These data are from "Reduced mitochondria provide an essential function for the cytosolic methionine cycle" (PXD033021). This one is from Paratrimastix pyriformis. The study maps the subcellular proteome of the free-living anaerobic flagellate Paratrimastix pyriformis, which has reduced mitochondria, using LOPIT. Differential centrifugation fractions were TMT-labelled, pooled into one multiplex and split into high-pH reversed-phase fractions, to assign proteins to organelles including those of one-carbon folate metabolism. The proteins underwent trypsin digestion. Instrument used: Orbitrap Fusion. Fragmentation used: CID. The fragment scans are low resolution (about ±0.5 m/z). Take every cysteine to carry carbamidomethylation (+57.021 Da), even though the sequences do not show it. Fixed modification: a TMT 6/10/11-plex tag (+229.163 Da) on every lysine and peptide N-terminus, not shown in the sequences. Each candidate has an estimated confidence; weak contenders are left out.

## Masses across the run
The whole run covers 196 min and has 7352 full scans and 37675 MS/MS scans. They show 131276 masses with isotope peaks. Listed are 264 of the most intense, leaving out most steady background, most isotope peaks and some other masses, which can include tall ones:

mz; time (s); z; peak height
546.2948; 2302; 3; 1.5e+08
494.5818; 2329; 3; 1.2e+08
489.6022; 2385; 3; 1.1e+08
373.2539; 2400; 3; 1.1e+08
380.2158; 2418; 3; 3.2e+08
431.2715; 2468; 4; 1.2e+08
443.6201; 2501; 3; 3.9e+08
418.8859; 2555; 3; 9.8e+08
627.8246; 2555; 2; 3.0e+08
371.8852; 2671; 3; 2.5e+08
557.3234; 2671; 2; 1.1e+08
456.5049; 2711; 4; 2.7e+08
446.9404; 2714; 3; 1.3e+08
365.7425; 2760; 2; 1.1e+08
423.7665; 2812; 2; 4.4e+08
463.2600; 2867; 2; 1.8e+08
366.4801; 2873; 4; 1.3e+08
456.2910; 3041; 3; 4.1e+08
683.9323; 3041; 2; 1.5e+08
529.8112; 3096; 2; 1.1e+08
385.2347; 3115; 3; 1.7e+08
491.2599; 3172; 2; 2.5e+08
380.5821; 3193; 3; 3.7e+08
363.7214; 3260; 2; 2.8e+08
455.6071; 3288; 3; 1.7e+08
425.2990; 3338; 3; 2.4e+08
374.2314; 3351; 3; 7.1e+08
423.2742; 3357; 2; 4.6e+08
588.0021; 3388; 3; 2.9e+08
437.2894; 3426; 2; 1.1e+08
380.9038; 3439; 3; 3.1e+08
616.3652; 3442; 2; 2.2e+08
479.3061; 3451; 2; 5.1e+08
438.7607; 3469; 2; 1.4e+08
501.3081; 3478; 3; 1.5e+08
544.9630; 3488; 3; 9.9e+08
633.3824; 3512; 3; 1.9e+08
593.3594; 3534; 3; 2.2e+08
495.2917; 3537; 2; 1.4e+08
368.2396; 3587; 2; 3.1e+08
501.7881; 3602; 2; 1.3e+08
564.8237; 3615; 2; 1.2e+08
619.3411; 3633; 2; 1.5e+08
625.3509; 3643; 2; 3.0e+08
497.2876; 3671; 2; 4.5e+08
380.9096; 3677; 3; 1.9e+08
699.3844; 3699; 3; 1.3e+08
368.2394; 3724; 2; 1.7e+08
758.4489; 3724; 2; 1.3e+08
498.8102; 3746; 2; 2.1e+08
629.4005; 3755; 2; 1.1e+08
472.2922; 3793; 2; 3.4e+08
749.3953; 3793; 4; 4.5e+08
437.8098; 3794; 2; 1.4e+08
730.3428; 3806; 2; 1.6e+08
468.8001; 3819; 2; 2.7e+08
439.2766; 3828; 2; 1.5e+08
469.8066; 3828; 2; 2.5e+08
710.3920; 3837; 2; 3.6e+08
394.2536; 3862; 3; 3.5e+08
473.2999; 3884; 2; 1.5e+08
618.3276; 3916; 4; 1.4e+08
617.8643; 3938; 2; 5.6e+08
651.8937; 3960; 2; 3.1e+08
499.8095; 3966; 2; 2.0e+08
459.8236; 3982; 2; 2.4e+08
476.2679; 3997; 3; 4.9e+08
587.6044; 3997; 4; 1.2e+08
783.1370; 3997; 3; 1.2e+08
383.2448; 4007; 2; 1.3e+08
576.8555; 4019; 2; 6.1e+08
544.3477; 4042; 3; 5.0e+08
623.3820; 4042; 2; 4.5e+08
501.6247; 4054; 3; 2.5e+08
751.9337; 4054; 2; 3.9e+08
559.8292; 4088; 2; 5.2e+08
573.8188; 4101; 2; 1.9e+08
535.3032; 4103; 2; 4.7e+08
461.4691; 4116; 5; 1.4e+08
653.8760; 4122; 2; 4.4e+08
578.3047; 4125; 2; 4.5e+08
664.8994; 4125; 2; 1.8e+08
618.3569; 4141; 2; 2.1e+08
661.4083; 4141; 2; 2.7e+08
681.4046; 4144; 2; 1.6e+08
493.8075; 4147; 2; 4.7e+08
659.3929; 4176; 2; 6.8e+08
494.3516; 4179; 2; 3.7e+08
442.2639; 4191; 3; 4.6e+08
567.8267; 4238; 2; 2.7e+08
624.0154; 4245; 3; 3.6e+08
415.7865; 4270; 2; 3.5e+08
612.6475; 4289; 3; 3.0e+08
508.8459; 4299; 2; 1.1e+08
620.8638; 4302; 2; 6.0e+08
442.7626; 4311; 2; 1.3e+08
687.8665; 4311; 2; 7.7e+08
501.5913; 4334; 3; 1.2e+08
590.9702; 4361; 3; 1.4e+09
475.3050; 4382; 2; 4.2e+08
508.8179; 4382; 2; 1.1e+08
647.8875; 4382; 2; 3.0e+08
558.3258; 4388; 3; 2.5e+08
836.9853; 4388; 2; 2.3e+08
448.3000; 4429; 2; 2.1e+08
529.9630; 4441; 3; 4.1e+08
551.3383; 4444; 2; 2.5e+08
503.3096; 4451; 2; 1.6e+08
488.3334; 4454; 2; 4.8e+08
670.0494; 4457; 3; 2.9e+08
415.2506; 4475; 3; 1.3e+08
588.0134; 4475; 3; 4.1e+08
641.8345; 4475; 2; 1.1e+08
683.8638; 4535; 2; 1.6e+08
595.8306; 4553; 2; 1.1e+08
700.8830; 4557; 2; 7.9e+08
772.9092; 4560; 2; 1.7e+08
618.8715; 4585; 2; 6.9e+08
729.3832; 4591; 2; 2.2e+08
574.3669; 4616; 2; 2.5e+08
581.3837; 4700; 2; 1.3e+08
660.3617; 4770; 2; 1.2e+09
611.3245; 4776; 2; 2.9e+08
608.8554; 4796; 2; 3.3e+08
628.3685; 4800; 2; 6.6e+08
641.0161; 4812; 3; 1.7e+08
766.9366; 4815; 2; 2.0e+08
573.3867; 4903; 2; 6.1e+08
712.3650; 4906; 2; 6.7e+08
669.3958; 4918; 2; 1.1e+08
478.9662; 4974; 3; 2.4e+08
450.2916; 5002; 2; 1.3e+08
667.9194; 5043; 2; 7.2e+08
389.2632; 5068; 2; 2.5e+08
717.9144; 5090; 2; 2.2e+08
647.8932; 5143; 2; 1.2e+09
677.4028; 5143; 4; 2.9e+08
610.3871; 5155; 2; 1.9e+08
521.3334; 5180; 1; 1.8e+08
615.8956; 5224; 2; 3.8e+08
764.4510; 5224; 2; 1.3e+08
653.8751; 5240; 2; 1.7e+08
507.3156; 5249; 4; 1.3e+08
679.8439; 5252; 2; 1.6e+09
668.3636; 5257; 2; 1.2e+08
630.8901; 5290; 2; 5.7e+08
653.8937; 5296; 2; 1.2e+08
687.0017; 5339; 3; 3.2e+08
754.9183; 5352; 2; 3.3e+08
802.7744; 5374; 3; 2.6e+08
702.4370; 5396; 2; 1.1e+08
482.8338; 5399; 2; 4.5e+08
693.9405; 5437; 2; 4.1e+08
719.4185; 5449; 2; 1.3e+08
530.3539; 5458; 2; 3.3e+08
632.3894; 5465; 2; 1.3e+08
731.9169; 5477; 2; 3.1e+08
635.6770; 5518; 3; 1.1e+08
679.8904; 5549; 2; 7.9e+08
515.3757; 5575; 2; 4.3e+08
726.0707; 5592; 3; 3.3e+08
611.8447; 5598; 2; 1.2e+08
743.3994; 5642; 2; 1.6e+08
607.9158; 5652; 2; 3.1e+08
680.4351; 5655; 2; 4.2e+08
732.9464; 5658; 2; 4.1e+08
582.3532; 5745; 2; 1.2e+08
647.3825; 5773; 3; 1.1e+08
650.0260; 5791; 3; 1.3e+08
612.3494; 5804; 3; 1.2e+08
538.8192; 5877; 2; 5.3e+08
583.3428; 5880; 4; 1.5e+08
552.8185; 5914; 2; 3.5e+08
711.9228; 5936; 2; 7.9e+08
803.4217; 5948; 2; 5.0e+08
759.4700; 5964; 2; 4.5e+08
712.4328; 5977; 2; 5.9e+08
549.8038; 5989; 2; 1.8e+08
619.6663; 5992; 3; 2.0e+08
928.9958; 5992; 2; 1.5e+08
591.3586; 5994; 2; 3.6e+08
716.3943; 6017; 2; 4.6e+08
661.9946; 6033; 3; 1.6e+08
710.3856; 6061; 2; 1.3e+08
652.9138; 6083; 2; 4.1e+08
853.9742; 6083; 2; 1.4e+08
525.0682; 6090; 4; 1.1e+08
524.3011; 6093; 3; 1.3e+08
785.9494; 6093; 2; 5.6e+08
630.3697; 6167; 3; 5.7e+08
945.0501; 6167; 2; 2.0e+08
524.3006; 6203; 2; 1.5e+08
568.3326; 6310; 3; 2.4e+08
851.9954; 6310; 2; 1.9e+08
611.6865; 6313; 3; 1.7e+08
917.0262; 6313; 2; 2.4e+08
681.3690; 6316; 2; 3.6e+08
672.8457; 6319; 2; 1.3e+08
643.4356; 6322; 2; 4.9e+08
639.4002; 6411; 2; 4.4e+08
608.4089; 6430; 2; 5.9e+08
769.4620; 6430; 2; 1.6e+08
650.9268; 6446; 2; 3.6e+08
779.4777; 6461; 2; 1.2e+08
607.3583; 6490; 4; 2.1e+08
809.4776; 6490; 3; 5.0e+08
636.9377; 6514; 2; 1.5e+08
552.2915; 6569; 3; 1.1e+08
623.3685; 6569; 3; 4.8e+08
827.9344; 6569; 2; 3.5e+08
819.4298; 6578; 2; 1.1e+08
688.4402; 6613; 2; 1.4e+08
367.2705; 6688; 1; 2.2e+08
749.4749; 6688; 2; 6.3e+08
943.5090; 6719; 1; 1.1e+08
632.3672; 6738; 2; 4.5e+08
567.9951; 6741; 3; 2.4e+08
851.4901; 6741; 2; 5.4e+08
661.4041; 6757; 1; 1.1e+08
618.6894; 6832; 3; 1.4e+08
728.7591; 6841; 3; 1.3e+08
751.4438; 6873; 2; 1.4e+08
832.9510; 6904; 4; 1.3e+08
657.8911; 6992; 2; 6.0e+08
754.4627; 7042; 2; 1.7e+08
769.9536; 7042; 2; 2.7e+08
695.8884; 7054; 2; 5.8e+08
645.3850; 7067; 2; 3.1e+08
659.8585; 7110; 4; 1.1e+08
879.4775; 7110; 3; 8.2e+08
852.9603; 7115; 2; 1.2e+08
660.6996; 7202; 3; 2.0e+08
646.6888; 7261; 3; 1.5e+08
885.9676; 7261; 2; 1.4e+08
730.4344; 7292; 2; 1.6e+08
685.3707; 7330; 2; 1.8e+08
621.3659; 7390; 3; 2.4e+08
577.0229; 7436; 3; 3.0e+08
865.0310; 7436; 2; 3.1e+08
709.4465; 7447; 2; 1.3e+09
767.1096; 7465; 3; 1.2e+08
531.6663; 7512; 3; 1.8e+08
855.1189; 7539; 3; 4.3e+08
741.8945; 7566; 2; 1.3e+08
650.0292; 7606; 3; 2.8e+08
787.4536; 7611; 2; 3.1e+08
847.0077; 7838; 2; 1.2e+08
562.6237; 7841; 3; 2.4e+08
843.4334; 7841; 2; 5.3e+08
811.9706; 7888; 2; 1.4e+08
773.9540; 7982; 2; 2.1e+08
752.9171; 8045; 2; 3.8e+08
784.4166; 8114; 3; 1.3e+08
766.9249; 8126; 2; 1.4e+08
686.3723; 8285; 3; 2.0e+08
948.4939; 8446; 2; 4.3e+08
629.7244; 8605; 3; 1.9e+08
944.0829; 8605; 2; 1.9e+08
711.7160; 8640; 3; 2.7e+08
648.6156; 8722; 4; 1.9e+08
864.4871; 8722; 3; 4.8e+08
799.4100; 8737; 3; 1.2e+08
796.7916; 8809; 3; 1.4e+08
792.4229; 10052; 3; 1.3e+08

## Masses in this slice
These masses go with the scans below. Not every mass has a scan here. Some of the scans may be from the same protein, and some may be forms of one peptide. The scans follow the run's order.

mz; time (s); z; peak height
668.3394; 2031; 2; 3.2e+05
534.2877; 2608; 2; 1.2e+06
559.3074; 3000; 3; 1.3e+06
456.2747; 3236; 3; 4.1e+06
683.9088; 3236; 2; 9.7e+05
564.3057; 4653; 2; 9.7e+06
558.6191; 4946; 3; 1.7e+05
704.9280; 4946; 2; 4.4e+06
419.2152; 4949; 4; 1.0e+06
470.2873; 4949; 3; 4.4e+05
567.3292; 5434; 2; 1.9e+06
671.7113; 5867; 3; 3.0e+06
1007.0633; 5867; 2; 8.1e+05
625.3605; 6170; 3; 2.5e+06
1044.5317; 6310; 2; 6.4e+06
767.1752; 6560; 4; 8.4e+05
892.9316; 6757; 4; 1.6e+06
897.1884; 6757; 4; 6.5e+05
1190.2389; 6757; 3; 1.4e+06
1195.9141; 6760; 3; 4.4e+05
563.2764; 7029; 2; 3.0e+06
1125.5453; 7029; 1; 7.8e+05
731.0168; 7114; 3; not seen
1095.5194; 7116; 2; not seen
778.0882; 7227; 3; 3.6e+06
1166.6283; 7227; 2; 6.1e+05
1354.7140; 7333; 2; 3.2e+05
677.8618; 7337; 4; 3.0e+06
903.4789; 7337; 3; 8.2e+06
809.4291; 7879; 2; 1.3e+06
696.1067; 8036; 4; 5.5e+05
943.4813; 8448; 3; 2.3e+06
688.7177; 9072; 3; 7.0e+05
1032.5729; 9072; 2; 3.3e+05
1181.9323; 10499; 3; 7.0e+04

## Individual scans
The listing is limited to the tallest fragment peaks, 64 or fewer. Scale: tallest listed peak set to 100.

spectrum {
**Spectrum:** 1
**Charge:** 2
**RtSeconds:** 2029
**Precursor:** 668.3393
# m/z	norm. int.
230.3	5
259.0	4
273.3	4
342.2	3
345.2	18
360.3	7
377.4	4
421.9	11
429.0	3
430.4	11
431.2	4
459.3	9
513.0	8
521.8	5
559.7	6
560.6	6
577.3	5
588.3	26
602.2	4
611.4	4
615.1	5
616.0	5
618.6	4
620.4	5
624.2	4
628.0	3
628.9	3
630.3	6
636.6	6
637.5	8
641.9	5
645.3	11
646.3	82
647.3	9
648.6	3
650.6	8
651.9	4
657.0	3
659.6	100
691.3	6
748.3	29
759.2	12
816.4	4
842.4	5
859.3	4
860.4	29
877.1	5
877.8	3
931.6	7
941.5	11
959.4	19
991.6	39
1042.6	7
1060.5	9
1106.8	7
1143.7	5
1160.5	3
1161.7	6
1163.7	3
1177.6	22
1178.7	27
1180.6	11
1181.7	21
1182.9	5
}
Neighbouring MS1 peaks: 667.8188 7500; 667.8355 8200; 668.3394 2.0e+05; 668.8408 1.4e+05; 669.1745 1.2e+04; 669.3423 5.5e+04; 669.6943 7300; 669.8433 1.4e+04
Labelled peaks: 577.3 = y5; 691.3 = y6 +N; 748.3 = y7 +G; 991.6 = y9 +NE; 345.2 = b1 +D; 459.3 = b2 +N; 588.3 = b3 +E; 645.3 = b4 +G; 860.4 = b6 +NT; 959.4 = b7 +V; 1060.5 = b8 +T; 360.3 = y3-NH3; 430.4 = y8-H2O²⁺; 842.4 = b6-H2O; 941.5 = b7-H2O; 659.6 = p-H2O²⁺
Likeliest peptide: DNEGNTVTTR
Confidence: 0.99
From: Transmembrane protein 43 (PAPYR_4636, A0ABQ8UJD6)

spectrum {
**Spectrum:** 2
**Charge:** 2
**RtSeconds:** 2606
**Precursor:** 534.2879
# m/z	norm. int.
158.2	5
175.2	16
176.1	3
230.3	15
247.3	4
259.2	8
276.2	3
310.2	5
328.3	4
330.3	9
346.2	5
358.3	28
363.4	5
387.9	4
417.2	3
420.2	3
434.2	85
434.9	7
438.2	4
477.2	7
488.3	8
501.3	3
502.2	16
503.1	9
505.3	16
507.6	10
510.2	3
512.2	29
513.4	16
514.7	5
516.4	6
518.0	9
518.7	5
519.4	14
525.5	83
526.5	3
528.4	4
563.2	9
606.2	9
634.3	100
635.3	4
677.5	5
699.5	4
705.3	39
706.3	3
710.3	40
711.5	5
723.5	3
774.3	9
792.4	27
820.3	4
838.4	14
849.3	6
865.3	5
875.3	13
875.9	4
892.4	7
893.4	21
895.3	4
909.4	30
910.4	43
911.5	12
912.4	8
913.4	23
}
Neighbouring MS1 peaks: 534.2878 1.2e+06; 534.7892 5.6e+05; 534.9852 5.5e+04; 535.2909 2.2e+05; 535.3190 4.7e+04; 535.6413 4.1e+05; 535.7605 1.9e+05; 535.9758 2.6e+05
Labelled peaks: 175.2 = y1 +R; 276.2 = y2 +T; 434.2 = y4 +AS; 563.2 = y5 +E; 710.3 = y6 +F; 358.3 = b1 +Q; 505.3 = b2 +F; 634.3 = b3 +E; 705.3 = b4 +A; 792.4 = b5 +S; 893.4 = b6 +T; 158.2 = y1-NH3; 259.2 = y2-NH3; 346.2 = y3-NH3; 417.2 = y4-NH3; 488.3 = b2-NH3; 774.3 = b5-H2O; 330.3 = a1; 477.2 = a2; 606.2 = a3; 525.5 = p-H2O²⁺; 635.3 = b3+i; 706.3 = b4+i; 711.5 = y6+i
Likeliest peptide: QFEASTR
Confidence: 0.99
From: t-SNARE coiled-coil homology domain-containing protein (PAPYR_6142, A0ABQ8UIF0)

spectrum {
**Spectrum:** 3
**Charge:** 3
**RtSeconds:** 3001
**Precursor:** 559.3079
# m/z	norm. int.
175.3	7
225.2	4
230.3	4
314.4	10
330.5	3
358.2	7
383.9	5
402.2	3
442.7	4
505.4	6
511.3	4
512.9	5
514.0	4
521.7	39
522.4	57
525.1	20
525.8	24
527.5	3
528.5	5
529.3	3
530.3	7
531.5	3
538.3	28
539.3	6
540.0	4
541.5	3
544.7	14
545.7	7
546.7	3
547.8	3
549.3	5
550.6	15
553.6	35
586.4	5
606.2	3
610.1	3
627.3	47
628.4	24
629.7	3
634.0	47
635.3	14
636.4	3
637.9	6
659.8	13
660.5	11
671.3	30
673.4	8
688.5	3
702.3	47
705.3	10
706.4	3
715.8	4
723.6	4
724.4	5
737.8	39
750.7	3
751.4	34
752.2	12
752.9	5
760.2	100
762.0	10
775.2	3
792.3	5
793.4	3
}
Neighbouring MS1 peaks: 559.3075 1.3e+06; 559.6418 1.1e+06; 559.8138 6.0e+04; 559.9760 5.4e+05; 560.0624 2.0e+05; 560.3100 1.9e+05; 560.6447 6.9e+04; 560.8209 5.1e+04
Compared with scan 2, the neutral mass is about 608.34 Da heavier. The peaks in common include that scan's b1, b3, b4 and b5.
Labelled peaks: 402.2 = y4; 530.3 = y6 +GA; 627.3 = y7 +P; 314.4 = y7²⁺; 442.7 = y9²⁺ +TR; 521.7 = y11²⁺ +AS; 586.4 = y12²⁺ +E; 659.8 = y13²⁺ +F; 358.2 = b1 +Q; 634.0 = b3 +FE; 705.3 = b4 +A; 792.3 = b5 +S; 525.1 = b7²⁺ +TR; 637.9 = b10²⁺ +PGA; 673.4 = b11²⁺ +A; 702.3 = b12²⁺ +G; 751.4 = b13²⁺ +V; 553.6 = p-H2O³⁺; 628.4 = y7+i; 706.4 = b4+i; 793.4 = b5+i
Likeliest peptide: QFEASTRPGAAGVR
Confidence: 0.99
From: t-SNARE coiled-coil homology domain-containing protein (PAPYR_6142, A0ABQ8UIF0)

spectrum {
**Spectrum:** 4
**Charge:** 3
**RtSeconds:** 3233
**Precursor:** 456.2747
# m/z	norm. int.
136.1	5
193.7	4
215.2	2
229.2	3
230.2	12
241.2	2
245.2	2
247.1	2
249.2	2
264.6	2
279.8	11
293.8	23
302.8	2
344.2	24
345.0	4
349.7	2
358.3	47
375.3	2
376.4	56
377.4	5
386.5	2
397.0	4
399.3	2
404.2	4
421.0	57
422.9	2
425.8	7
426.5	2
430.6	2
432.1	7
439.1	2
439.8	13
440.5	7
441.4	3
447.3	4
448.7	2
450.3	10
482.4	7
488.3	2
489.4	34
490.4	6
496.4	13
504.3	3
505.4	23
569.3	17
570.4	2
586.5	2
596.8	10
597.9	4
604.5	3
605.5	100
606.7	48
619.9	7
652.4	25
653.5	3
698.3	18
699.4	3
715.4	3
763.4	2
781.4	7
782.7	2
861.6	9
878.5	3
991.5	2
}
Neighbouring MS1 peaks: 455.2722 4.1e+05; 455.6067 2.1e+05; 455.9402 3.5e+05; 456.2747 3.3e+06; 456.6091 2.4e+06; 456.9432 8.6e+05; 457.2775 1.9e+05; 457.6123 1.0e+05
Labelled peaks: 376.4 = y1 +K; 489.4 = y2 +L; 652.4 = y3 +Y; 781.4 = y4 +E; 293.8 = b3²⁺ +ERA; 715.4 = b4 +E; 358.3 = b4²⁺; 878.5 = b5 +Y; 439.8 = b5²⁺; 496.4 = b6²⁺ +L; 569.3 = b3-NH3; 698.3 = b4-NH3; 450.3 = p-H2O³⁺; 136.1 = imm Y; 377.4 = y1+i; 490.4 = y2+i; 570.4 = b3-NH3+i; 653.5 = y3+i; 699.4 = b4-NH3+i
Likeliest peptide: ERAEYLK
Confidence: 0.98
From: Uncharacterized protein (PAPYR_12883, A0ABQ8U152)

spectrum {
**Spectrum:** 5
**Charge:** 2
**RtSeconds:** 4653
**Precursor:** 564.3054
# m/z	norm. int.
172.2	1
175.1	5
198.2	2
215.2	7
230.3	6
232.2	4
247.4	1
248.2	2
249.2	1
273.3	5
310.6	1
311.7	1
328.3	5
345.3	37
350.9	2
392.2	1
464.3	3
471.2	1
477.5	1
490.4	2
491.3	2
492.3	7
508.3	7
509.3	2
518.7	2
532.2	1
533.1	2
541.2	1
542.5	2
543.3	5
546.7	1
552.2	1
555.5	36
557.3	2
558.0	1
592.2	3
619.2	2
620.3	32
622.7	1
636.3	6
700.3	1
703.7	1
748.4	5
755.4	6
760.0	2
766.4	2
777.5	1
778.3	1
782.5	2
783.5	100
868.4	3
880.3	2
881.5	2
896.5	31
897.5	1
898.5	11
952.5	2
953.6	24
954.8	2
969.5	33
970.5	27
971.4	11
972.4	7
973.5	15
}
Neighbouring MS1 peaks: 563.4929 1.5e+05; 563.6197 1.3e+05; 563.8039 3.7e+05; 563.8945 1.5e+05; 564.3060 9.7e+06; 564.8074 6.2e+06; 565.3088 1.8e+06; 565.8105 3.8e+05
Labelled peaks: 175.1 = y1 +R; 232.2 = y2 +G; 508.3 = y4 +YI; 636.3 = y5 +Q; 783.5 = y6 +F; 492.3 = b2 +DF; 620.3 = b3 +Q; 896.5 = b5 +YI; 953.6 = b6 +G; 215.2 = y2-NH3; 328.3 = y3-NH3; 464.3 = a2; 592.2 = a3; 755.4 = a4; 345.3 = y3 or b1; 555.5 = p-H2O²⁺; 509.3 = y4+i; 897.5 = b5+i
Likeliest peptide: DFQYIGR
Confidence: 0.99
From: Transmembrane protein 43 (PAPYR_4636, A0ABQ8UJD6)

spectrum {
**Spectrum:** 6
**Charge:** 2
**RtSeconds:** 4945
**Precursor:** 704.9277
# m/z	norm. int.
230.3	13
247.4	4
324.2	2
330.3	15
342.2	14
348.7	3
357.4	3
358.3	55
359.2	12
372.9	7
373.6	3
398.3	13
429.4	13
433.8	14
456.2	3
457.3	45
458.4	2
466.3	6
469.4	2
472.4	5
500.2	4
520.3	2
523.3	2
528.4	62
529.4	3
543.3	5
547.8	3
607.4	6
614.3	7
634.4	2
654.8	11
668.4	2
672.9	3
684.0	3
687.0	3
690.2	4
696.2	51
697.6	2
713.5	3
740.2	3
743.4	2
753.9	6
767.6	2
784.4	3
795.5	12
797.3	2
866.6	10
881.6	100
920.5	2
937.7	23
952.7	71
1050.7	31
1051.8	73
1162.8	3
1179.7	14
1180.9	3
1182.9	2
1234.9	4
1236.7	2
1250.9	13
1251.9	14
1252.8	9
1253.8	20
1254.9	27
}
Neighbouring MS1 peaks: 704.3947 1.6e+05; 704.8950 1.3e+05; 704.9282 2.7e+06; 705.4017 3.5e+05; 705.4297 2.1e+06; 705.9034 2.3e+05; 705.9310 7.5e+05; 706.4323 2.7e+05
Labelled peaks: 359.2 = y3 +PSR; 472.4 = y4 +L; 543.3 = y5 +A; 713.5 = y7 +VA; 357.4 = y7²⁺; 881.6 = y9 +PA; 952.7 = y10 +A; 1051.8 = y11 +V; 358.3 = b1 +Q; 457.3 = b2 +V; 528.4 = b3 +A; 795.5 = b6 +PAV; 866.6 = b7 +A; 937.7 = b8 +A; 1050.7 = b9 +L; 1234.9 = b11 +PS; 342.2 = y3-NH3; 607.4 = b4-H2O; 330.3 = a1; 429.4 = a2; 668.4 = a5; 696.2 = p-H2O²⁺; 458.4 = b2+i; 529.4 = b3+i
Likeliest peptide: QVAPAVAALPSR
Confidence: 0.99
From: Signal recognition particle subunit SRP19 (PAPYR_124, A0ABQ8UUX8)

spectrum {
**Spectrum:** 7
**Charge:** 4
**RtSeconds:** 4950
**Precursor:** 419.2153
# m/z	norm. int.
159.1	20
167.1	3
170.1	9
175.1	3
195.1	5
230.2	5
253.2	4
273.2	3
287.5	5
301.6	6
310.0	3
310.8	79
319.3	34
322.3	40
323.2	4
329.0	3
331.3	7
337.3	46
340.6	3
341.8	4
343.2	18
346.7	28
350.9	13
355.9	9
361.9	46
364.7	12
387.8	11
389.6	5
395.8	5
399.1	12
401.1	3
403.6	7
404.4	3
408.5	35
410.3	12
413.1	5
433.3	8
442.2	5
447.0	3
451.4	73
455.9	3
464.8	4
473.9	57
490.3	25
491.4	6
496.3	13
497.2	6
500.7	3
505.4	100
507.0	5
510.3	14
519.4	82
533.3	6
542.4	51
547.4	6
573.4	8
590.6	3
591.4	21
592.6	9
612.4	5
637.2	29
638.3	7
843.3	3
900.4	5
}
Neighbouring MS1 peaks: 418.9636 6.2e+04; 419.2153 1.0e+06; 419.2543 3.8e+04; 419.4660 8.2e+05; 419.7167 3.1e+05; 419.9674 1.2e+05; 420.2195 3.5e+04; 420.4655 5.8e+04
Labelled peaks: 175.1 = y1 +R; 322.3 = y2 +F; 637.2 = y4 +WE; 319.3 = y4²⁺; 387.8 = y5²⁺ +H; 473.9 = y7²⁺ +DG; 542.4 = y8²⁺ +H; 361.9 = y8³⁺; 592.6 = y9²⁺ +T; 343.2 = b1 +I; 490.3 = b2 +F; 591.4 = b3 +T; 364.7 = b4²⁺ +H; 843.3 = b5 +D; 900.4 = b6 +G; 519.4 = b7²⁺ +H; 346.7 = b7³⁺; 612.4 = b8²⁺ +W; 433.3 = y3-H2O; 573.4 = b3-H2O; 510.3 = b7-H2O²⁺; 355.9 = b4-H2O²⁺ or y8-H2O³⁺; 159.1 = imm W; 491.4 = b2+i; 638.3 = y4+i
Likeliest peptide: IFTHDGHWEFR
Confidence: 0.99
From: Ufm1-specific protease 2 (PAPYR_4349, A0ABQ8USA4)

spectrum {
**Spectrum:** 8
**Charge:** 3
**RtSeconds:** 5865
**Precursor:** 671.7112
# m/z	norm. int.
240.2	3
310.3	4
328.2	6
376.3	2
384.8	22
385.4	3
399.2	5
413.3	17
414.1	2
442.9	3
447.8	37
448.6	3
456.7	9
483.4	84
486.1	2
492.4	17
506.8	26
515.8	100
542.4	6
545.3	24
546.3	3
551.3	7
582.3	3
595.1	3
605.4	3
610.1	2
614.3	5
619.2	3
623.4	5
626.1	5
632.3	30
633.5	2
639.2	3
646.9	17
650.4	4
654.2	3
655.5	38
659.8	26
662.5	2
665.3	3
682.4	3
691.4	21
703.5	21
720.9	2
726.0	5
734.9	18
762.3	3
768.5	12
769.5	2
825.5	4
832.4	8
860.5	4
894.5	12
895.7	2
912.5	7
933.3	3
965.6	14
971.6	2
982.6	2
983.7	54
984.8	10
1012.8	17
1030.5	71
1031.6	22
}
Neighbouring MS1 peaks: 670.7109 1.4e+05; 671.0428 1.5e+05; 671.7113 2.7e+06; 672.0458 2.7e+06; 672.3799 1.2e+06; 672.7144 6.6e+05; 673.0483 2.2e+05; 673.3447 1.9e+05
Labelled peaks: 545.3 = y5; 632.3 = y6 +S; 703.5 = y7 +A; 832.4 = y8 +E; 1030.5 = y10 +PT; 515.8 = y10²⁺; 551.3 = y11²⁺ +A; 595.1 = y12²⁺ +S; 623.4 = y13²⁺ +G; 542.4 = b3 +QAL; 655.5 = b4 +L; 768.5 = b5 +L; 384.8 = b5²⁺; 825.5 = b6 +G; 413.3 = b6²⁺; 912.5 = b7 +S; 983.7 = b8 +A; 492.4 = b8²⁺; 691.4 = b12²⁺; 734.9 = b13²⁺ +S; 506.8 = y10-H2O²⁺; 894.5 = b7-H2O; 965.6 = b8-H2O; 646.9 = b11-H2O²⁺; 546.3 = y5+i; 633.5 = y6+i; 769.5 = b5+i; 895.7 = b7-H2O+i; 984.8 = b8+i; 1031.6 = y10+i
Likeliest peptide: QALLLGSAPTEASPTATR
Confidence: 0.99
From: Ufm1-specific protease 2 (PAPYR_4349, A0ABQ8USA4)

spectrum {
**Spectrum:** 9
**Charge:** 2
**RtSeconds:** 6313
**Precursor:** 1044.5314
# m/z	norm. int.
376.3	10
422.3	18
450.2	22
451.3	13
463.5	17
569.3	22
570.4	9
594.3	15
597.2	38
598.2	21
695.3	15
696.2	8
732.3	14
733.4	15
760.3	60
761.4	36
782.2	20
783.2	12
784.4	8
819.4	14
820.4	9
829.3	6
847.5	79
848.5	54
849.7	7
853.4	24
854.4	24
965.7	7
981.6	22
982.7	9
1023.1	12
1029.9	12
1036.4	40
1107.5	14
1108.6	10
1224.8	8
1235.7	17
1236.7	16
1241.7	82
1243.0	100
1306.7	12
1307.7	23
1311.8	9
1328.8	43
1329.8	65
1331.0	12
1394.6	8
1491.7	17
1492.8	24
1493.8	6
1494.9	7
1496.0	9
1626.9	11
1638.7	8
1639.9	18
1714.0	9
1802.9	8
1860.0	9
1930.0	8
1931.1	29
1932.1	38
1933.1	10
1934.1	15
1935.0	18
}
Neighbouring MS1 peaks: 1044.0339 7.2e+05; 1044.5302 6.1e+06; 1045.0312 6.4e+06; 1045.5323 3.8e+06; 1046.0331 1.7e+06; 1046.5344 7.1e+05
Labelled peaks: 376.3 = y1 +K; 463.5 = y2 +S; 594.3 = y3 +M; 695.3 = y4 +T; 782.2 = y5 +S; 853.4 = y6 +A; 981.6 = y7 +Q; 1241.7 = y9 +PY; 1328.8 = y10 +S; 1491.7 = y11 +Y; 1638.7 = y12 +F; 450.2 = b2 +GY; 597.2 = b3 +F; 760.3 = b4 +Y; 847.5 = b5 +S; 1107.5 = b7 +PY; 1235.7 = b8 +Q; 1306.7 = b9 +A; 1494.9 = b11 +ST; 1224.8 = y9-NH3; 829.3 = b5-H2O; 422.3 = a2; 569.3 = a3; 732.3 = a4; 819.4 = a5; 1036.4 = p-NH3²⁺; 696.2 = y4+i; 761.4 = b4+i; 783.2 = y5+i; 848.5 = b5+i; 982.7 = y7+i; 1108.6 = b7+i; 1236.7 = b8+i
Likeliest peptide: GYFYSPYQASTMSK
Confidence: 0.99
From: Transmembrane protein 43 (PAPYR_4636, A0ABQ8UJD6)

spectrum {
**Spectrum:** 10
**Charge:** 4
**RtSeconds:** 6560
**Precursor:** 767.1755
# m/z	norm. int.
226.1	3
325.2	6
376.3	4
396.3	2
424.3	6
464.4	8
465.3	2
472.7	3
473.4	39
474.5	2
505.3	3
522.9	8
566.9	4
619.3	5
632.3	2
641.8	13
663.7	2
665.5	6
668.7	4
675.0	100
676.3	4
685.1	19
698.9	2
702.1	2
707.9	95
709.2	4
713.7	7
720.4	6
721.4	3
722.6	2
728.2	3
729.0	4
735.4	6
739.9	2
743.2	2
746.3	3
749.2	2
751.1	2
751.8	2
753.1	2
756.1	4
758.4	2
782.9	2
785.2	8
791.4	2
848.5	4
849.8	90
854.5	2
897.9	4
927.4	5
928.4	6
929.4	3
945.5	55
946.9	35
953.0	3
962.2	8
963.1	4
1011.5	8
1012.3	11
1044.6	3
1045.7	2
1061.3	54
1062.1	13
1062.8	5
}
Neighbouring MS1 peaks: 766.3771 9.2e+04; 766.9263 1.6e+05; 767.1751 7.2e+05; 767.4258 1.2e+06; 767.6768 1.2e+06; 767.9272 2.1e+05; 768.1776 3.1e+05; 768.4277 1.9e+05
Labelled peaks: 376.3 = y1 +K; 505.3 = y2 +E; 619.3 = y3 +N; 720.4 = y4 +T; 791.4 = y5 +A; 848.5 = y6 +G; 1044.6 = y8 +VP; 685.1 = y11²⁺ +PQV; 849.8 = b11²⁺; 962.2 = b13²⁺ +PQ; 1011.5 = b14²⁺ +V; 473.4 = b5²⁺ or y7²⁺; 945.5 = y7 or b5; 1061.3 = b15²⁺ or y17²⁺; 721.4 = y4+i; 1045.7 = y8+i
Likeliest peptide: KAASEAFYEIEPQVVPGATNEK
Confidence: 0.99
From: Transmembrane protein 43 (PAPYR_4636, A0ABQ8UJD6)

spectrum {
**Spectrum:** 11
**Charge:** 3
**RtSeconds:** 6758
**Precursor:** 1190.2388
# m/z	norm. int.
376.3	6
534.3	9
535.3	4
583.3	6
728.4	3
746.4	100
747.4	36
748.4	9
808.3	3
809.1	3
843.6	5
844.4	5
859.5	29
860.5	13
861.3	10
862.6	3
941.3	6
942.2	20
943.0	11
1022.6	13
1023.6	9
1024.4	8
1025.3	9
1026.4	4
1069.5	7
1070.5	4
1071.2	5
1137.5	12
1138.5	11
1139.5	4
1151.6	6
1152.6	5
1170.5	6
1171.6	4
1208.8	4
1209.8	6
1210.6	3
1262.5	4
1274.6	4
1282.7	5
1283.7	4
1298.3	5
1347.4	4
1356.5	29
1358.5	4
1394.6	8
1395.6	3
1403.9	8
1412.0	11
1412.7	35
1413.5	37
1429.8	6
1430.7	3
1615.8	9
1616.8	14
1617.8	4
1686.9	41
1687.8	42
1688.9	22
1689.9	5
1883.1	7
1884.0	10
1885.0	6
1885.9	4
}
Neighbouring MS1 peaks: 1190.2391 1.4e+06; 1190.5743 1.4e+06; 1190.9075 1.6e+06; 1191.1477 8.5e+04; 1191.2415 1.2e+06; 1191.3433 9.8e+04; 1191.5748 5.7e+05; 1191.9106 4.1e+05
Labelled peaks: 376.3 = y1 +K; 534.3 = y3 +SA; 746.4 = y5 +PD; 859.5 = y6 +L; 1022.6 = y7 +Y; 1151.6 = y8 +E; 1282.7 = y9 +M; 1686.9 = y13; 583.3 = b5; 1069.5 = b11; 1170.5 = b12 +T; 1358.5 = b14 +ST; 1615.8 = b17 +ADA; 1209.8 = b25²⁺; 1412.0 = b28²⁺ +EYL; 728.4 = y5-H2O; 1394.6 = y10-NH3; 942.2 = b20²⁺ or y15²⁺; 535.3 = y3+i; 747.4 = y5+i; 860.5 = y6+i; 1023.6 = y7+i; 1171.6 = b12+i; 1283.7 = y9+i; 1395.6 = y10-NH3+i; 1687.8 = y13+i
Likeliest peptide: AGGPAGADDGATSTADAAPVSSTEMEYLPDSAK
Confidence: 0.99
From: t-SNARE coiled-coil homology domain-containing protein (PAPYR_6142, A0ABQ8UIF0)

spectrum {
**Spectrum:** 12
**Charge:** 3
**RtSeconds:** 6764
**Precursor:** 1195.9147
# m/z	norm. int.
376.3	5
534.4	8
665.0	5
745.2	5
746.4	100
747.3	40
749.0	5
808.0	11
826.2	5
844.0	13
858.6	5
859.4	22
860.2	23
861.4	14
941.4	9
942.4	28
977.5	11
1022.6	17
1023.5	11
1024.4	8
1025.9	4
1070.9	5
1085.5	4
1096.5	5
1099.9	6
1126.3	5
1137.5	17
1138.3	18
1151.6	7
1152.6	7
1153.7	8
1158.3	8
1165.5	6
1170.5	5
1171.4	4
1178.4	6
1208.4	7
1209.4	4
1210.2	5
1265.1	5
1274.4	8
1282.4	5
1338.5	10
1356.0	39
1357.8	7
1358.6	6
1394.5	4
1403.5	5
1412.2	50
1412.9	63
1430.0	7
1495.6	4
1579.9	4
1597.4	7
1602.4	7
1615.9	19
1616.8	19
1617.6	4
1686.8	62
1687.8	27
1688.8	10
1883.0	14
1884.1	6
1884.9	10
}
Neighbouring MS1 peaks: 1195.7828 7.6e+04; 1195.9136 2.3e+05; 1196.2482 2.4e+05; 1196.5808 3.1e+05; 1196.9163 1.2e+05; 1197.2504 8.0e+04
Labelled peaks: 376.3 = y1 +K; 534.4 = y3 +SA; 746.4 = y5 +PD; 859.4 = y6 +L; 1022.6 = y7 +Y; 1151.6 = y8 +E; 941.4 = b9; 1170.5 = b12 +GAT; 1686.8 = b18; 844.0 = b18²⁺; 1883.0 = b20 +PV; 942.4 = b20²⁺; 1282.4 = b26²⁺; 1615.9 = y12 or b17; 747.3 = y5+i; 1023.5 = y7+i; 1171.4 = b12+i; 1687.8 = b18+i; 1884.1 = b20+i
Likeliest peptide: AGGPAGADDGATSTADAAPVSSTEM[Oxidation]EYLPDSAK as its M+1 isotope
Confidence: 0.90
From: t-SNARE coiled-coil homology domain-containing protein (PAPYR_6142, A0ABQ8UIF0)

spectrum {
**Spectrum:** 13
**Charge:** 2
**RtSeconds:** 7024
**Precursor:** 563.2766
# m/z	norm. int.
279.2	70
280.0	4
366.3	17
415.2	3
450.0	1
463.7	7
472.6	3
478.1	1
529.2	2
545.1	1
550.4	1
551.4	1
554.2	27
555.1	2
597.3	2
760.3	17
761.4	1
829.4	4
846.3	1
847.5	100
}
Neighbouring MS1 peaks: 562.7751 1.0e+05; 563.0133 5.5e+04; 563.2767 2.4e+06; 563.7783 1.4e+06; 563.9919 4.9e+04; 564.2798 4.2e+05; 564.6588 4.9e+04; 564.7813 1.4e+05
Relative to scan 9, the neutral mass is about 962.51 Da lighter. Shared peaks include that scan's b3, b4 and b5. Moved by the same mass: that scan's y9 to 279.2 (y2 here), y10 to 366.3 (y3 here).
Labelled peaks: 279.2 = y2 +PY; 366.3 = y3 +S; 597.3 = b3 +GYF; 760.3 = b4 +Y; 847.5 = b5 +S; 829.4 = b5-H2O; 554.2 = p-H2O²⁺; 761.4 = b4+i
Likeliest peptide: GYFYSPY
Confidence: 0.98
From: Transmembrane protein 43 (PAPYR_4636, A0ABQ8UJD6)

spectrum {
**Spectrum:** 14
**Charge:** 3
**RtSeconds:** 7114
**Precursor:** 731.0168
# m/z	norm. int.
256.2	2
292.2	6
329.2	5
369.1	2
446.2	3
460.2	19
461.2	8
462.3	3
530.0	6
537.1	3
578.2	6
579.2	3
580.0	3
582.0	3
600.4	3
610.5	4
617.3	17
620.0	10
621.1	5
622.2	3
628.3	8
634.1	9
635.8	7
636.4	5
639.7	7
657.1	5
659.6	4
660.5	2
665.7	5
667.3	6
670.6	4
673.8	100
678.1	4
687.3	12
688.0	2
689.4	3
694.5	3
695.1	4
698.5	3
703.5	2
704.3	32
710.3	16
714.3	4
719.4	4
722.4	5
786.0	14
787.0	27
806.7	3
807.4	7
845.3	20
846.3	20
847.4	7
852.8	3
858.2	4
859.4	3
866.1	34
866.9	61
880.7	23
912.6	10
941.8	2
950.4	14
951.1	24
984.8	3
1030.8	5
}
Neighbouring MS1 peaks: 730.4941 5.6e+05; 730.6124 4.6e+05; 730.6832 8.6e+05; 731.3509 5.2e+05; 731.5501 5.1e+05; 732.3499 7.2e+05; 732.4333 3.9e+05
Labelled peaks: 292.2 = y2 +CI; 460.2 = y4 +PA; 620.0 = y5 +C; 446.2 = b2 +TD; 673.8 = b9²⁺; 786.0 = b11²⁺ +PQ; 866.1 = b12²⁺ +C; 950.4 = b14²⁺ +PA; 845.3 = y7 or b5; 461.2 = y4+i; 621.1 = y5+i
Likeliest peptide: TDVHYNLCLPQCPACI as its M+1 isotope
Confidence: 0.40
Other possibilities: TDVHYN[Deamidated]LCLPQCPACI [0.05]
The 1 Da shift has two readings: isotope or deamidation.
From: Ufm1-specific protease 2 (PAPYR_4349, A0ABQ8USA4), if the peptide is right

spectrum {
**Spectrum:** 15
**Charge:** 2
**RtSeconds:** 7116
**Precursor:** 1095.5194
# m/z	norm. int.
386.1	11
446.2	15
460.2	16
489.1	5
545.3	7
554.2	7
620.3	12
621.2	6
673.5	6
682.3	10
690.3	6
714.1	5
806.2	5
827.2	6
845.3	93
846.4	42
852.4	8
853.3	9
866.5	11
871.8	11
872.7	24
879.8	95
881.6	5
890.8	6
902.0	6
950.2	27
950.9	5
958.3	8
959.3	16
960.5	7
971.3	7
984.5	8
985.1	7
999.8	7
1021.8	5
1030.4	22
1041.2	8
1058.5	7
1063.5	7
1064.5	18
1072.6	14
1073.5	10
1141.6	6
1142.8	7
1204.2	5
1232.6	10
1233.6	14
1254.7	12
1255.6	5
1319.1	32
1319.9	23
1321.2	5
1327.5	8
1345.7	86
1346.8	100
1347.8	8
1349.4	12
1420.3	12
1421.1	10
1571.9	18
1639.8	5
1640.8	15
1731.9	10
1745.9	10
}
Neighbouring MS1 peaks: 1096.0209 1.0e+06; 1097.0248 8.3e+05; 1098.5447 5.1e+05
Labelled peaks: 460.2 = y4; 620.3 = y5 +C; 845.3 = y7 +PQ; 958.3 = y8 +L; 446.2 = b2 +TD; 545.3 = b3 +V; 682.3 = b4 +H; 959.3 = b6 +YN; 1072.6 = b7 +L; 1232.6 = b8 +C; 950.2 = b14²⁺; 1327.5 = b9-H2O or y11-H2O; 1345.7 = y11 or b9; 621.2 = y5+i; 846.4 = y7+i; 960.5 = b6+i; 1073.5 = b7+i
Likeliest peptide: TDVHYNLCLPQCPACI
Confidence: 0.99
From: Ufm1-specific protease 2 (PAPYR_4349, A0ABQ8USA4)

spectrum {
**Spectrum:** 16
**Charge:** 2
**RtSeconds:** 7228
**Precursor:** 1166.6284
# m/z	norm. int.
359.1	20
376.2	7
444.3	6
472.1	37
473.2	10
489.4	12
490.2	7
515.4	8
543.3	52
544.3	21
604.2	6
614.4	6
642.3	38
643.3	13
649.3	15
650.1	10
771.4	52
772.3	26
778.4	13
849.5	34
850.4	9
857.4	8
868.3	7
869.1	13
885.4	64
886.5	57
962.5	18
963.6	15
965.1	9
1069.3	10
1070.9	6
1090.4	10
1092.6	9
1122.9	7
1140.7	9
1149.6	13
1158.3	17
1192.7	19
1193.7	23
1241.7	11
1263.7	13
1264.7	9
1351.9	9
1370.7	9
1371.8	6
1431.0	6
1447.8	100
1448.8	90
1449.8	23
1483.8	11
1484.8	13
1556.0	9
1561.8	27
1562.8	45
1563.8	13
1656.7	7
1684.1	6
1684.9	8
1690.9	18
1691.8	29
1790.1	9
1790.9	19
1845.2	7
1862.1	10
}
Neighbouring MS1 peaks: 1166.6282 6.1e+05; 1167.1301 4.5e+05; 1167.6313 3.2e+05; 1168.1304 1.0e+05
Labelled peaks: 376.2 = y1 +K; 489.4 = y2 +L; 649.3 = y3 +C; 778.4 = y4 +E; 849.5 = y5 +A; 962.5 = y6 +I; 1192.7 = y8 +TE; 1263.7 = y9 +A; 1447.8 = y11 +PS; 1561.8 = y12 +N; 1690.9 = y13 +E; 1790.1 = y14 +V; 359.1 = b1 +E; 472.1 = b2 +L; 543.3 = b3 +A; 642.3 = b4 +V; 771.4 = b5 +E; 885.4 = b6 +N; 1140.7 = b9 +PSA; 1241.7 = b10 +T; 1370.7 = b11 +E; 1483.8 = b12 +I; 868.3 = b6-NH3; 444.3 = a2; 515.4 = a3; 614.4 = a4; 857.4 = a6; 473.2 = b2+i; 544.3 = b3+i; 643.3 = b4+i; 772.3 = b5+i; 850.4 = y5+i; 1264.7 = y9+i; 1371.8 = b11+i; 1448.8 = y11+i
Likeliest peptide: ELAVENPSATEIAECLK
Confidence: 0.99
From: Signal recognition particle subunit SRP19 (PAPYR_124, A0ABQ8UUX8)

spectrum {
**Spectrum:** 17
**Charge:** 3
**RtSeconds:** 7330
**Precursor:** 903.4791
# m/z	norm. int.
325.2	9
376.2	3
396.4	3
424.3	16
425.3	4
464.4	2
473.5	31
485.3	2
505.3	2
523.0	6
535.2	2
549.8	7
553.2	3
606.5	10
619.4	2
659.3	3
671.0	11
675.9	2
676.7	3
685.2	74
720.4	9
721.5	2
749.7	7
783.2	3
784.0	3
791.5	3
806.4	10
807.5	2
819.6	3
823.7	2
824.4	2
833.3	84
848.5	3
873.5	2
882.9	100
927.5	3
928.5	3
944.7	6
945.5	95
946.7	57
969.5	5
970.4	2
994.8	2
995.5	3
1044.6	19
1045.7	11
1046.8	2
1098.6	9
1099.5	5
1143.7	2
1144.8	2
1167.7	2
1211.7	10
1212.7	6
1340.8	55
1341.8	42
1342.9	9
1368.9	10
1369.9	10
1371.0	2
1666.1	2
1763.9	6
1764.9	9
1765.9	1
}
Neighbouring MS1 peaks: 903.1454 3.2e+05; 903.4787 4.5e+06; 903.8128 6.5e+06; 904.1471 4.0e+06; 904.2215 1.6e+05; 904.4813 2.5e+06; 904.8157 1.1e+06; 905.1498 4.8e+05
Against scan 10, the neutral mass is about 357.26 Da lighter. The peaks in common include that scan's y1, y2, y3, y4, y5, y6, y8 and y11²⁺. Shifted by that mass, divided by the ion's charge: that scan's b11²⁺ to 671.0 (b10²⁺ here), b14²⁺ to 833.3 (b13²⁺ here).
Labelled peaks: 376.2 = y1 +K; 505.3 = y2 +E; 619.4 = y3 +N; 720.4 = y4 +T; 791.5 = y5 +A; 396.4 = y5²⁺; 848.5 = y6 +G; 945.5 = y7 +P; 473.5 = y7²⁺; 1044.6 = y8 +V; 523.0 = y8²⁺; 1143.7 = y9 +V; 1368.9 = y11 +PQ; 685.2 = y11²⁺; 749.7 = y12²⁺ +E; 659.3 = b5; 806.4 = b6 +F; 969.5 = b7 +Y; 485.3 = b7²⁺; 1098.6 = b8 +E; 1211.7 = b9 +I; 606.5 = b9²⁺; 1340.8 = b10 +E; 671.0 = b10²⁺; 833.3 = b13²⁺ +PQV; 1763.9 = b14 +V; 882.9 = b14²⁺; 927.5 = y7-H2O; 873.5 = b14-H2O²⁺; 721.5 = y4+i; 807.5 = b6+i; 946.7 = y7+i; 970.4 = b7+i; 1099.5 = b8+i; 1144.8 = y9+i; 1212.7 = b9+i; 1341.8 = b10+i; 1369.9 = y11+i
Likeliest peptide: AASEAFYEIEPQVVPGATNEK
Confidence: 0.99
From: Transmembrane protein 43 (PAPYR_4636, A0ABQ8UJD6)

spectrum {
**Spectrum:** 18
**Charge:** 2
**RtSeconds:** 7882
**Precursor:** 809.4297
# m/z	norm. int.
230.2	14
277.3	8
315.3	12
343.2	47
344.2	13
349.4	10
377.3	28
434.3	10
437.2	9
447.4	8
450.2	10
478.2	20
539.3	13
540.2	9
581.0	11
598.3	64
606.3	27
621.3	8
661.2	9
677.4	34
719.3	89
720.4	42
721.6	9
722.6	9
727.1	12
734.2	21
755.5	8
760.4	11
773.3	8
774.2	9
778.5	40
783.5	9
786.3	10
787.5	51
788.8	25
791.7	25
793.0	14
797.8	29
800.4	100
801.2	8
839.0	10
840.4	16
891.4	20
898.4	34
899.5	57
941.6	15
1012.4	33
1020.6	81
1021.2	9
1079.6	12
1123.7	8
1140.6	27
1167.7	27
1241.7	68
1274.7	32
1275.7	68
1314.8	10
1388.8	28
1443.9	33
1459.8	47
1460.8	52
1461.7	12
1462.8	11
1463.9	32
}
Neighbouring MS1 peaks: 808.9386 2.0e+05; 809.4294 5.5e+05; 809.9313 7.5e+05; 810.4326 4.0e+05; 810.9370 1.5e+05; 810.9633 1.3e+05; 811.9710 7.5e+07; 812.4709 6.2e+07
Labelled peaks: 598.3 = y4; 840.4 = y6 +LE; 941.6 = y7 +T; 1012.4 = y8 +A; 1140.6 = y9 +Q; 1241.7 = y10 +T; 621.3 = y10²⁺; 377.3 = b1 +F; 478.2 = b2 +T; 606.3 = b3 +Q; 677.4 = b4 +A; 778.5 = b5 +T; 891.4 = b6 +L; 1020.6 = b7 +E; 1167.7 = b8 +F; 1314.8 = b9 +F; 1443.9 = b10 +E; 434.3 = y3-NH3; 1123.7 = y9-NH3; 760.4 = b5-H2O; 349.4 = a1; 450.2 = a2; 800.4 = p-H2O²⁺
Likeliest peptide: FTQATLEFFER
Confidence: 0.99
From: GPI-anchor transamidase (PAPYR_872, A0ABQ8UTW1)

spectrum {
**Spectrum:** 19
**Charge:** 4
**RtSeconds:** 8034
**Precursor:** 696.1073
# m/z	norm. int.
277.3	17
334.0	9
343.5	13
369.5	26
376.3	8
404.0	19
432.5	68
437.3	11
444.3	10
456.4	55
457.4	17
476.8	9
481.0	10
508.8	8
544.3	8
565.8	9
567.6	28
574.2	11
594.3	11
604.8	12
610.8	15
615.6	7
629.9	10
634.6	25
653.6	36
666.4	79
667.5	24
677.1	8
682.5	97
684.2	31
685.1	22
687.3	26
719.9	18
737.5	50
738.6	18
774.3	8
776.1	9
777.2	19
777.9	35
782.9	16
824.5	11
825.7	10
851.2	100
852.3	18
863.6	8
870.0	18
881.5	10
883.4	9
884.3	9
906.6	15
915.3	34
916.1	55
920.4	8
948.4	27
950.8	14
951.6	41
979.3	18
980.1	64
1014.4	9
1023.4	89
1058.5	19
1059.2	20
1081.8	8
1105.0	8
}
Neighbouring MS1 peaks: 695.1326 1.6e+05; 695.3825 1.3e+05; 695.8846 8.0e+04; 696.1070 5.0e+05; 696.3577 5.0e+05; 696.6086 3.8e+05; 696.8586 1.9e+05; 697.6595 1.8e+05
Labelled peaks: 437.3 = y3 +FDR; 574.2 = y4 +H; 774.3 = y6 +AE; 444.3 = y7²⁺ +L; 508.8 = y8²⁺ +E; 684.2 = y11²⁺ +HVD; 719.9 = y12²⁺ +A; 851.2 = y14²⁺ +FD; 915.3 = y15²⁺ +E; 610.8 = y15³⁺; 950.8 = y16²⁺ +A; 634.6 = y16³⁺; 653.6 = y17³⁺ +G; 1023.4 = y18²⁺ +S; 682.5 = y18³⁺; 1058.5 = y19²⁺ +A; 456.4 = b2 +II; 666.4 = b4 +PL; 737.5 = b5 +A; 824.5 = b6 +S; 881.5 = b7 +G; 1081.8 = b9 +AE; 883.4 = b15²⁺; 948.4 = b16²⁺ +E; 1105.0 = b19²⁺ +LAE; 870.0 = b22³⁺ +HFD; 863.6 = b7-H2O; 457.4 = b2+i; 667.5 = b4+i; 738.6 = b5+i
Likeliest peptide: IIPLASGAEFDAHVDELAEHFDR
Confidence: 0.99
From: Ufm1-specific protease 2 (PAPYR_4349, A0ABQ8USA4)

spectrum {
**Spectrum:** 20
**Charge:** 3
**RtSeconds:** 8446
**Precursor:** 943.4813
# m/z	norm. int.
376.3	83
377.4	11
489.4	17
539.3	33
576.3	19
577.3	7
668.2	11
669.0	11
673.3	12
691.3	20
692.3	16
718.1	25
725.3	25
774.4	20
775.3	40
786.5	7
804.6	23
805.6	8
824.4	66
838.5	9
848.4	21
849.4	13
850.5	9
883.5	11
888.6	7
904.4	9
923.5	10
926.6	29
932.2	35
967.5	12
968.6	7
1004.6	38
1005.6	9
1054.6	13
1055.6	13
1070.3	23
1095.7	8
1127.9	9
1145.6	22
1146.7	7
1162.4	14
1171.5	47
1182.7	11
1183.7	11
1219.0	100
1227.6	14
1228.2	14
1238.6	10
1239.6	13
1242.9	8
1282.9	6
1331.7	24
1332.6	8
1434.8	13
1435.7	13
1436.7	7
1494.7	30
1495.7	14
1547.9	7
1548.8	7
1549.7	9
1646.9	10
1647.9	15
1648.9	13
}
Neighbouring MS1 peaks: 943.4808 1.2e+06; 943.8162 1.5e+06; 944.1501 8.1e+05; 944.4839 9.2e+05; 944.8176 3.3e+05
Labelled peaks: 376.3 = y1 +K; 489.4 = y2 +L; 576.3 = y3 +S; 691.3 = y4 +D; 804.6 = y5 +L; 967.5 = y6 +Y; 1054.6 = y7 +S; 1182.7 = y8 +Q; 848.4 = b6; 1238.6 = b9 +CDD; 668.2 = b10²⁺ +P; 718.1 = b11²⁺ +V; 774.4 = b12²⁺ +L; 1227.6 = b20²⁺; 673.3 = y4-H2O; 786.5 = y5-H2O; 377.4 = y1+i; 577.3 = y3+i; 805.6 = y5+i; 849.4 = b6+i; 968.6 = y6+i
Likeliest peptide: GCSNTVCDDPVLVQSYLDSLK
Confidence: 0.99
From: Peptidase M10 metallopeptidase domain-containing protein (PAPYR_5, A0ABQ8UW57)

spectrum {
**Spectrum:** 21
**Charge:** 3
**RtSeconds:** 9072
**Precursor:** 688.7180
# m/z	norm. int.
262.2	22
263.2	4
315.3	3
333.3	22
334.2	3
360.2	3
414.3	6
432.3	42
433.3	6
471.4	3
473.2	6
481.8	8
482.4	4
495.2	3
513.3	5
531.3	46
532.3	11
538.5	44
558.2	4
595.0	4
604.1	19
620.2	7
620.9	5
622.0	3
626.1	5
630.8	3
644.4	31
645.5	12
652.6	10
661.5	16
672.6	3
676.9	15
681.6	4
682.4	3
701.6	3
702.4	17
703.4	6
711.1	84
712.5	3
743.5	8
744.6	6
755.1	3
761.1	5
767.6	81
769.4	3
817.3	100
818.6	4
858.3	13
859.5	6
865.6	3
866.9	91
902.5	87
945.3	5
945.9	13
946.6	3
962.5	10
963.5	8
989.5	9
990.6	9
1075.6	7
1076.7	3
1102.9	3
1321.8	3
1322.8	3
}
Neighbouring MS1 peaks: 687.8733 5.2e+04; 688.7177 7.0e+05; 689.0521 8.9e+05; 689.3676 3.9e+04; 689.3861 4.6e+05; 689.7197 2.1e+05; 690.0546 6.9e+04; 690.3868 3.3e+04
Labelled peaks: 262.2 = y2 +SR; 333.3 = y3 +A; 432.3 = y4 +V; 531.3 = y5 +V; 644.4 = y6 +L; 743.5 = y7 +V; 989.5 = y9 +MD; 471.4 = b3 +LGA; 702.4 = b6 +SGS; 962.5 = b8 +PY; 481.8 = b8²⁺; 1075.6 = b9 +L; 538.5 = b9²⁺; 604.1 = b10²⁺ +M; 1321.8 = b11 +D; 661.5 = b11²⁺; 711.1 = b12²⁺ +V; 767.6 = b13²⁺ +L; 817.3 = b14²⁺ +V; 866.9 = b15²⁺ +V; 945.9 = b17²⁺ +AS; 414.3 = y4-H2O; 513.3 = y5-H2O; 652.6 = b11-H2O²⁺; 858.3 = y8 or b15-NH3²⁺; 433.3 = y4+i; 532.3 = y5+i; 645.5 = y6+i; 703.4 = b6+i; 1076.7 = b9+i; 1322.8 = b11+i
Likeliest peptide: LGASGSPYLMDVLVVASR
Confidence: 0.99
From: Ufm1-specific protease 2 (PAPYR_4349, A0ABQ8USA4)

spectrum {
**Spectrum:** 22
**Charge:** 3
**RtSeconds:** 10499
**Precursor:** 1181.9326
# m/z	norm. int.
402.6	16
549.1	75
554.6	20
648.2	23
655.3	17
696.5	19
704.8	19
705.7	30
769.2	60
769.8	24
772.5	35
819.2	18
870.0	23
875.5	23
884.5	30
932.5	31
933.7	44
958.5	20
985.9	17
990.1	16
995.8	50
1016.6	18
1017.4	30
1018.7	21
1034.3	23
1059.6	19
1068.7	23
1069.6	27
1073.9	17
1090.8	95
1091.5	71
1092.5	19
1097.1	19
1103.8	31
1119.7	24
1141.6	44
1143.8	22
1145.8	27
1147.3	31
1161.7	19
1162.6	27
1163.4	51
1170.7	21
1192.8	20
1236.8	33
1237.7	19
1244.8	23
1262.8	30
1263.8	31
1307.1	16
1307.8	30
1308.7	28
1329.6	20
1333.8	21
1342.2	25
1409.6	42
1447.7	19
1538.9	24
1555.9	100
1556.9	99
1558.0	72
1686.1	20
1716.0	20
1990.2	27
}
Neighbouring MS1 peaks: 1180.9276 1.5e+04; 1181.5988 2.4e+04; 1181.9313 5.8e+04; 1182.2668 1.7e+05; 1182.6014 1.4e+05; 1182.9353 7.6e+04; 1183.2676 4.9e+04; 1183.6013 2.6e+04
Labelled peaks: 932.5 = y9; 1090.8 = y11 +GT; 1161.7 = y12 +A; 1262.8 = y13 +T; 1333.8 = y14 +A; 1068.7 = y20²⁺; 1016.6 = b8; 1307.8 = b11 +GYA; 1555.9 = b13 +TF; 1141.6 = b19²⁺; 1307.1 = b23²⁺; 1143.8 = y12-H2O; 1244.8 = y13-H2O; 1059.6 = y20-H2O²⁺; 1145.8 = y22-H2O²⁺; 772.5 = b6-H2O; 1097.1 = b18-H2O²⁺; 875.5 = y8 or a7; 1308.7 = b11+i; 1556.9 = b13+i
Likeliest peptide: MPASSSLLGYATFPWDEQATAGTGGGLVFNLR
Confidence: 0.90
From: Peptidase M10 metallopeptidase domain-containing protein (PAPYR_5, A0ABQ8UW57)

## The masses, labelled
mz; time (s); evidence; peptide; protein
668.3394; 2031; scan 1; DNEGNTVTTR; Transmembrane protein 43 (A0ABQ8UJD6)
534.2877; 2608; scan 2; QFEASTR; t-SNARE coiled-coil homology domain-containing protein (A0ABQ8UIF0)
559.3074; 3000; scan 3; QFEASTRPGAAGVR; t-SNARE coiled-coil homology domain-containing protein (A0ABQ8UIF0)
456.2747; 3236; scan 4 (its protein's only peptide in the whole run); ERAEYLK; Uncharacterized protein (A0ABQ8U152) (rests on one peptide)
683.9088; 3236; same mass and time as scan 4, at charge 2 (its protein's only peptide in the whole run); ERAEYLK; Uncharacterized protein (A0ABQ8U152) (rests on one peptide)
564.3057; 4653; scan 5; DFQYIGR; Transmembrane protein 43 (A0ABQ8UJD6)
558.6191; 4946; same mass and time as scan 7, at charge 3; IFTHDGHWEFR; Ufm1-specific protease 2 (A0ABQ8USA4)
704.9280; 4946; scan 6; QVAPAVAALPSR; Signal recognition particle subunit SRP19 (A0ABQ8UUX8)
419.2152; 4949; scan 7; IFTHDGHWEFR; Ufm1-specific protease 2 (A0ABQ8USA4)
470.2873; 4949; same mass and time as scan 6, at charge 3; QVAPAVAALPSR; Signal recognition particle subunit SRP19 (A0ABQ8UUX8)
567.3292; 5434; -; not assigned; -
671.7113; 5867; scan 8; QALLLGSAPTEASPTATR; Ufm1-specific protease 2 (A0ABQ8USA4)
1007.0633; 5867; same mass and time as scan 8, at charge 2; QALLLGSAPTEASPTATR; Ufm1-specific protease 2 (A0ABQ8USA4)
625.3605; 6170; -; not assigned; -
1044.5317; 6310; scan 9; GYFYSPYQASTMSK; Transmembrane protein 43 (A0ABQ8UJD6)
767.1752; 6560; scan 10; KAASEAFYEIEPQVVPGATNEK; Transmembrane protein 43 (A0ABQ8UJD6)
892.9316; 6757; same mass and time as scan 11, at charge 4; AGGPAGADDGATSTADAAPVSSTEMEYLPDSAK; t-SNARE coiled-coil homology domain-containing protein (A0ABQ8UIF0)
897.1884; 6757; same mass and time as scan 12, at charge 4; AGGPAGADDGATSTADAAPVSSTEM[Oxidation]EYLPDSAK as its M+1 isotope; t-SNARE coiled-coil homology domain-containing protein (A0ABQ8UIF0)
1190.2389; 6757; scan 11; AGGPAGADDGATSTADAAPVSSTEMEYLPDSAK; t-SNARE coiled-coil homology domain-containing protein (A0ABQ8UIF0)
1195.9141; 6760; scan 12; AGGPAGADDGATSTADAAPVSSTEM[Oxidation]EYLPDSAK as its M+1 isotope; t-SNARE coiled-coil homology domain-containing protein (A0ABQ8UIF0)
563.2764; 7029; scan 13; GYFYSPY; Transmembrane protein 43 (A0ABQ8UJD6)
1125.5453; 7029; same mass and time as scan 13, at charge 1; GYFYSPY; Transmembrane protein 43 (A0ABQ8UJD6)
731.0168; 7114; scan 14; TDVHYNLCLPQCPACI as its M+1 isotope (only a guess); Ufm1-specific protease 2 (A0ABQ8USA4), if the peptide is right
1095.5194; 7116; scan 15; TDVHYNLCLPQCPACI; Ufm1-specific protease 2 (A0ABQ8USA4)
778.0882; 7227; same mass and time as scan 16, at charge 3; ELAVENPSATEIAECLK; Signal recognition particle subunit SRP19 (A0ABQ8UUX8)
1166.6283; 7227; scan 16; ELAVENPSATEIAECLK; Signal recognition particle subunit SRP19 (A0ABQ8UUX8)
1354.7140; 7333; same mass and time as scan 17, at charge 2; AASEAFYEIEPQVVPGATNEK; Transmembrane protein 43 (A0ABQ8UJD6)
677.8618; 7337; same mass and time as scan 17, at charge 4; AASEAFYEIEPQVVPGATNEK; Transmembrane protein 43 (A0ABQ8UJD6)
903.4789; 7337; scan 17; AASEAFYEIEPQVVPGATNEK; Transmembrane protein 43 (A0ABQ8UJD6)
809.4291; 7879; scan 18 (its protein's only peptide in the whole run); FTQATLEFFER; GPI-anchor transamidase (A0ABQ8UTW1) (rests on one peptide)
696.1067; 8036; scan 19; IIPLASGAEFDAHVDELAEHFDR; Ufm1-specific protease 2 (A0ABQ8USA4)
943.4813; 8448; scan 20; GCSNTVCDDPVLVQSYLDSLK; Peptidase M10 metallopeptidase domain-containing protein (A0ABQ8UW57)
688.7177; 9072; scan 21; LGASGSPYLMDVLVVASR; Ufm1-specific protease 2 (A0ABQ8USA4)
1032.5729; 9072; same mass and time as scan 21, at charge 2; LGASGSPYLMDVLVVASR; Ufm1-specific protease 2 (A0ABQ8USA4)
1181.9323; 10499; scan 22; MPASSSLLGYATFPWDEQATAGTGGGLVFNLR; Peptidase M10 metallopeptidase domain-containing protein (A0ABQ8UW57)

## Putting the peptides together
- Scans 1, 5, 9, 10, 13 and 17: 6 peptides of Transmembrane protein 43 (PAPYR_4636, A0ABQ8UJD6). These scans cover residues 50-71, 127-136 and 217-237 of its 417 residues.
- Scans 2, 3, 11 and 12: 3 peptides of t-SNARE coiled-coil homology domain-containing protein (PAPYR_6142, A0ABQ8UIF0). These scans cover residues 95-108 and 126-158 of its 278 residues.
- Scans 6 and 16: 2 peptides of Signal recognition particle subunit SRP19 (PAPYR_124, A0ABQ8UUX8). These scans cover residues 44-60 and 108-119 of its 150 residues.
- Scans 7, 8, 15, 19 and 21: 5 peptides of Ufm1-specific protease 2 (PAPYR_4349, A0ABQ8USA4). These scans cover residues 41-51, 213-230, 348-365, 539-561 and 624-639 of its 639 residues. Scan 14 may belong here too.
- Scans 20 and 22: 2 peptides of Peptidase M10 metallopeptidase domain-containing protein (PAPYR_5, A0ABQ8UW57). These scans cover residues 57-77 and 275-306 of its 455 residues.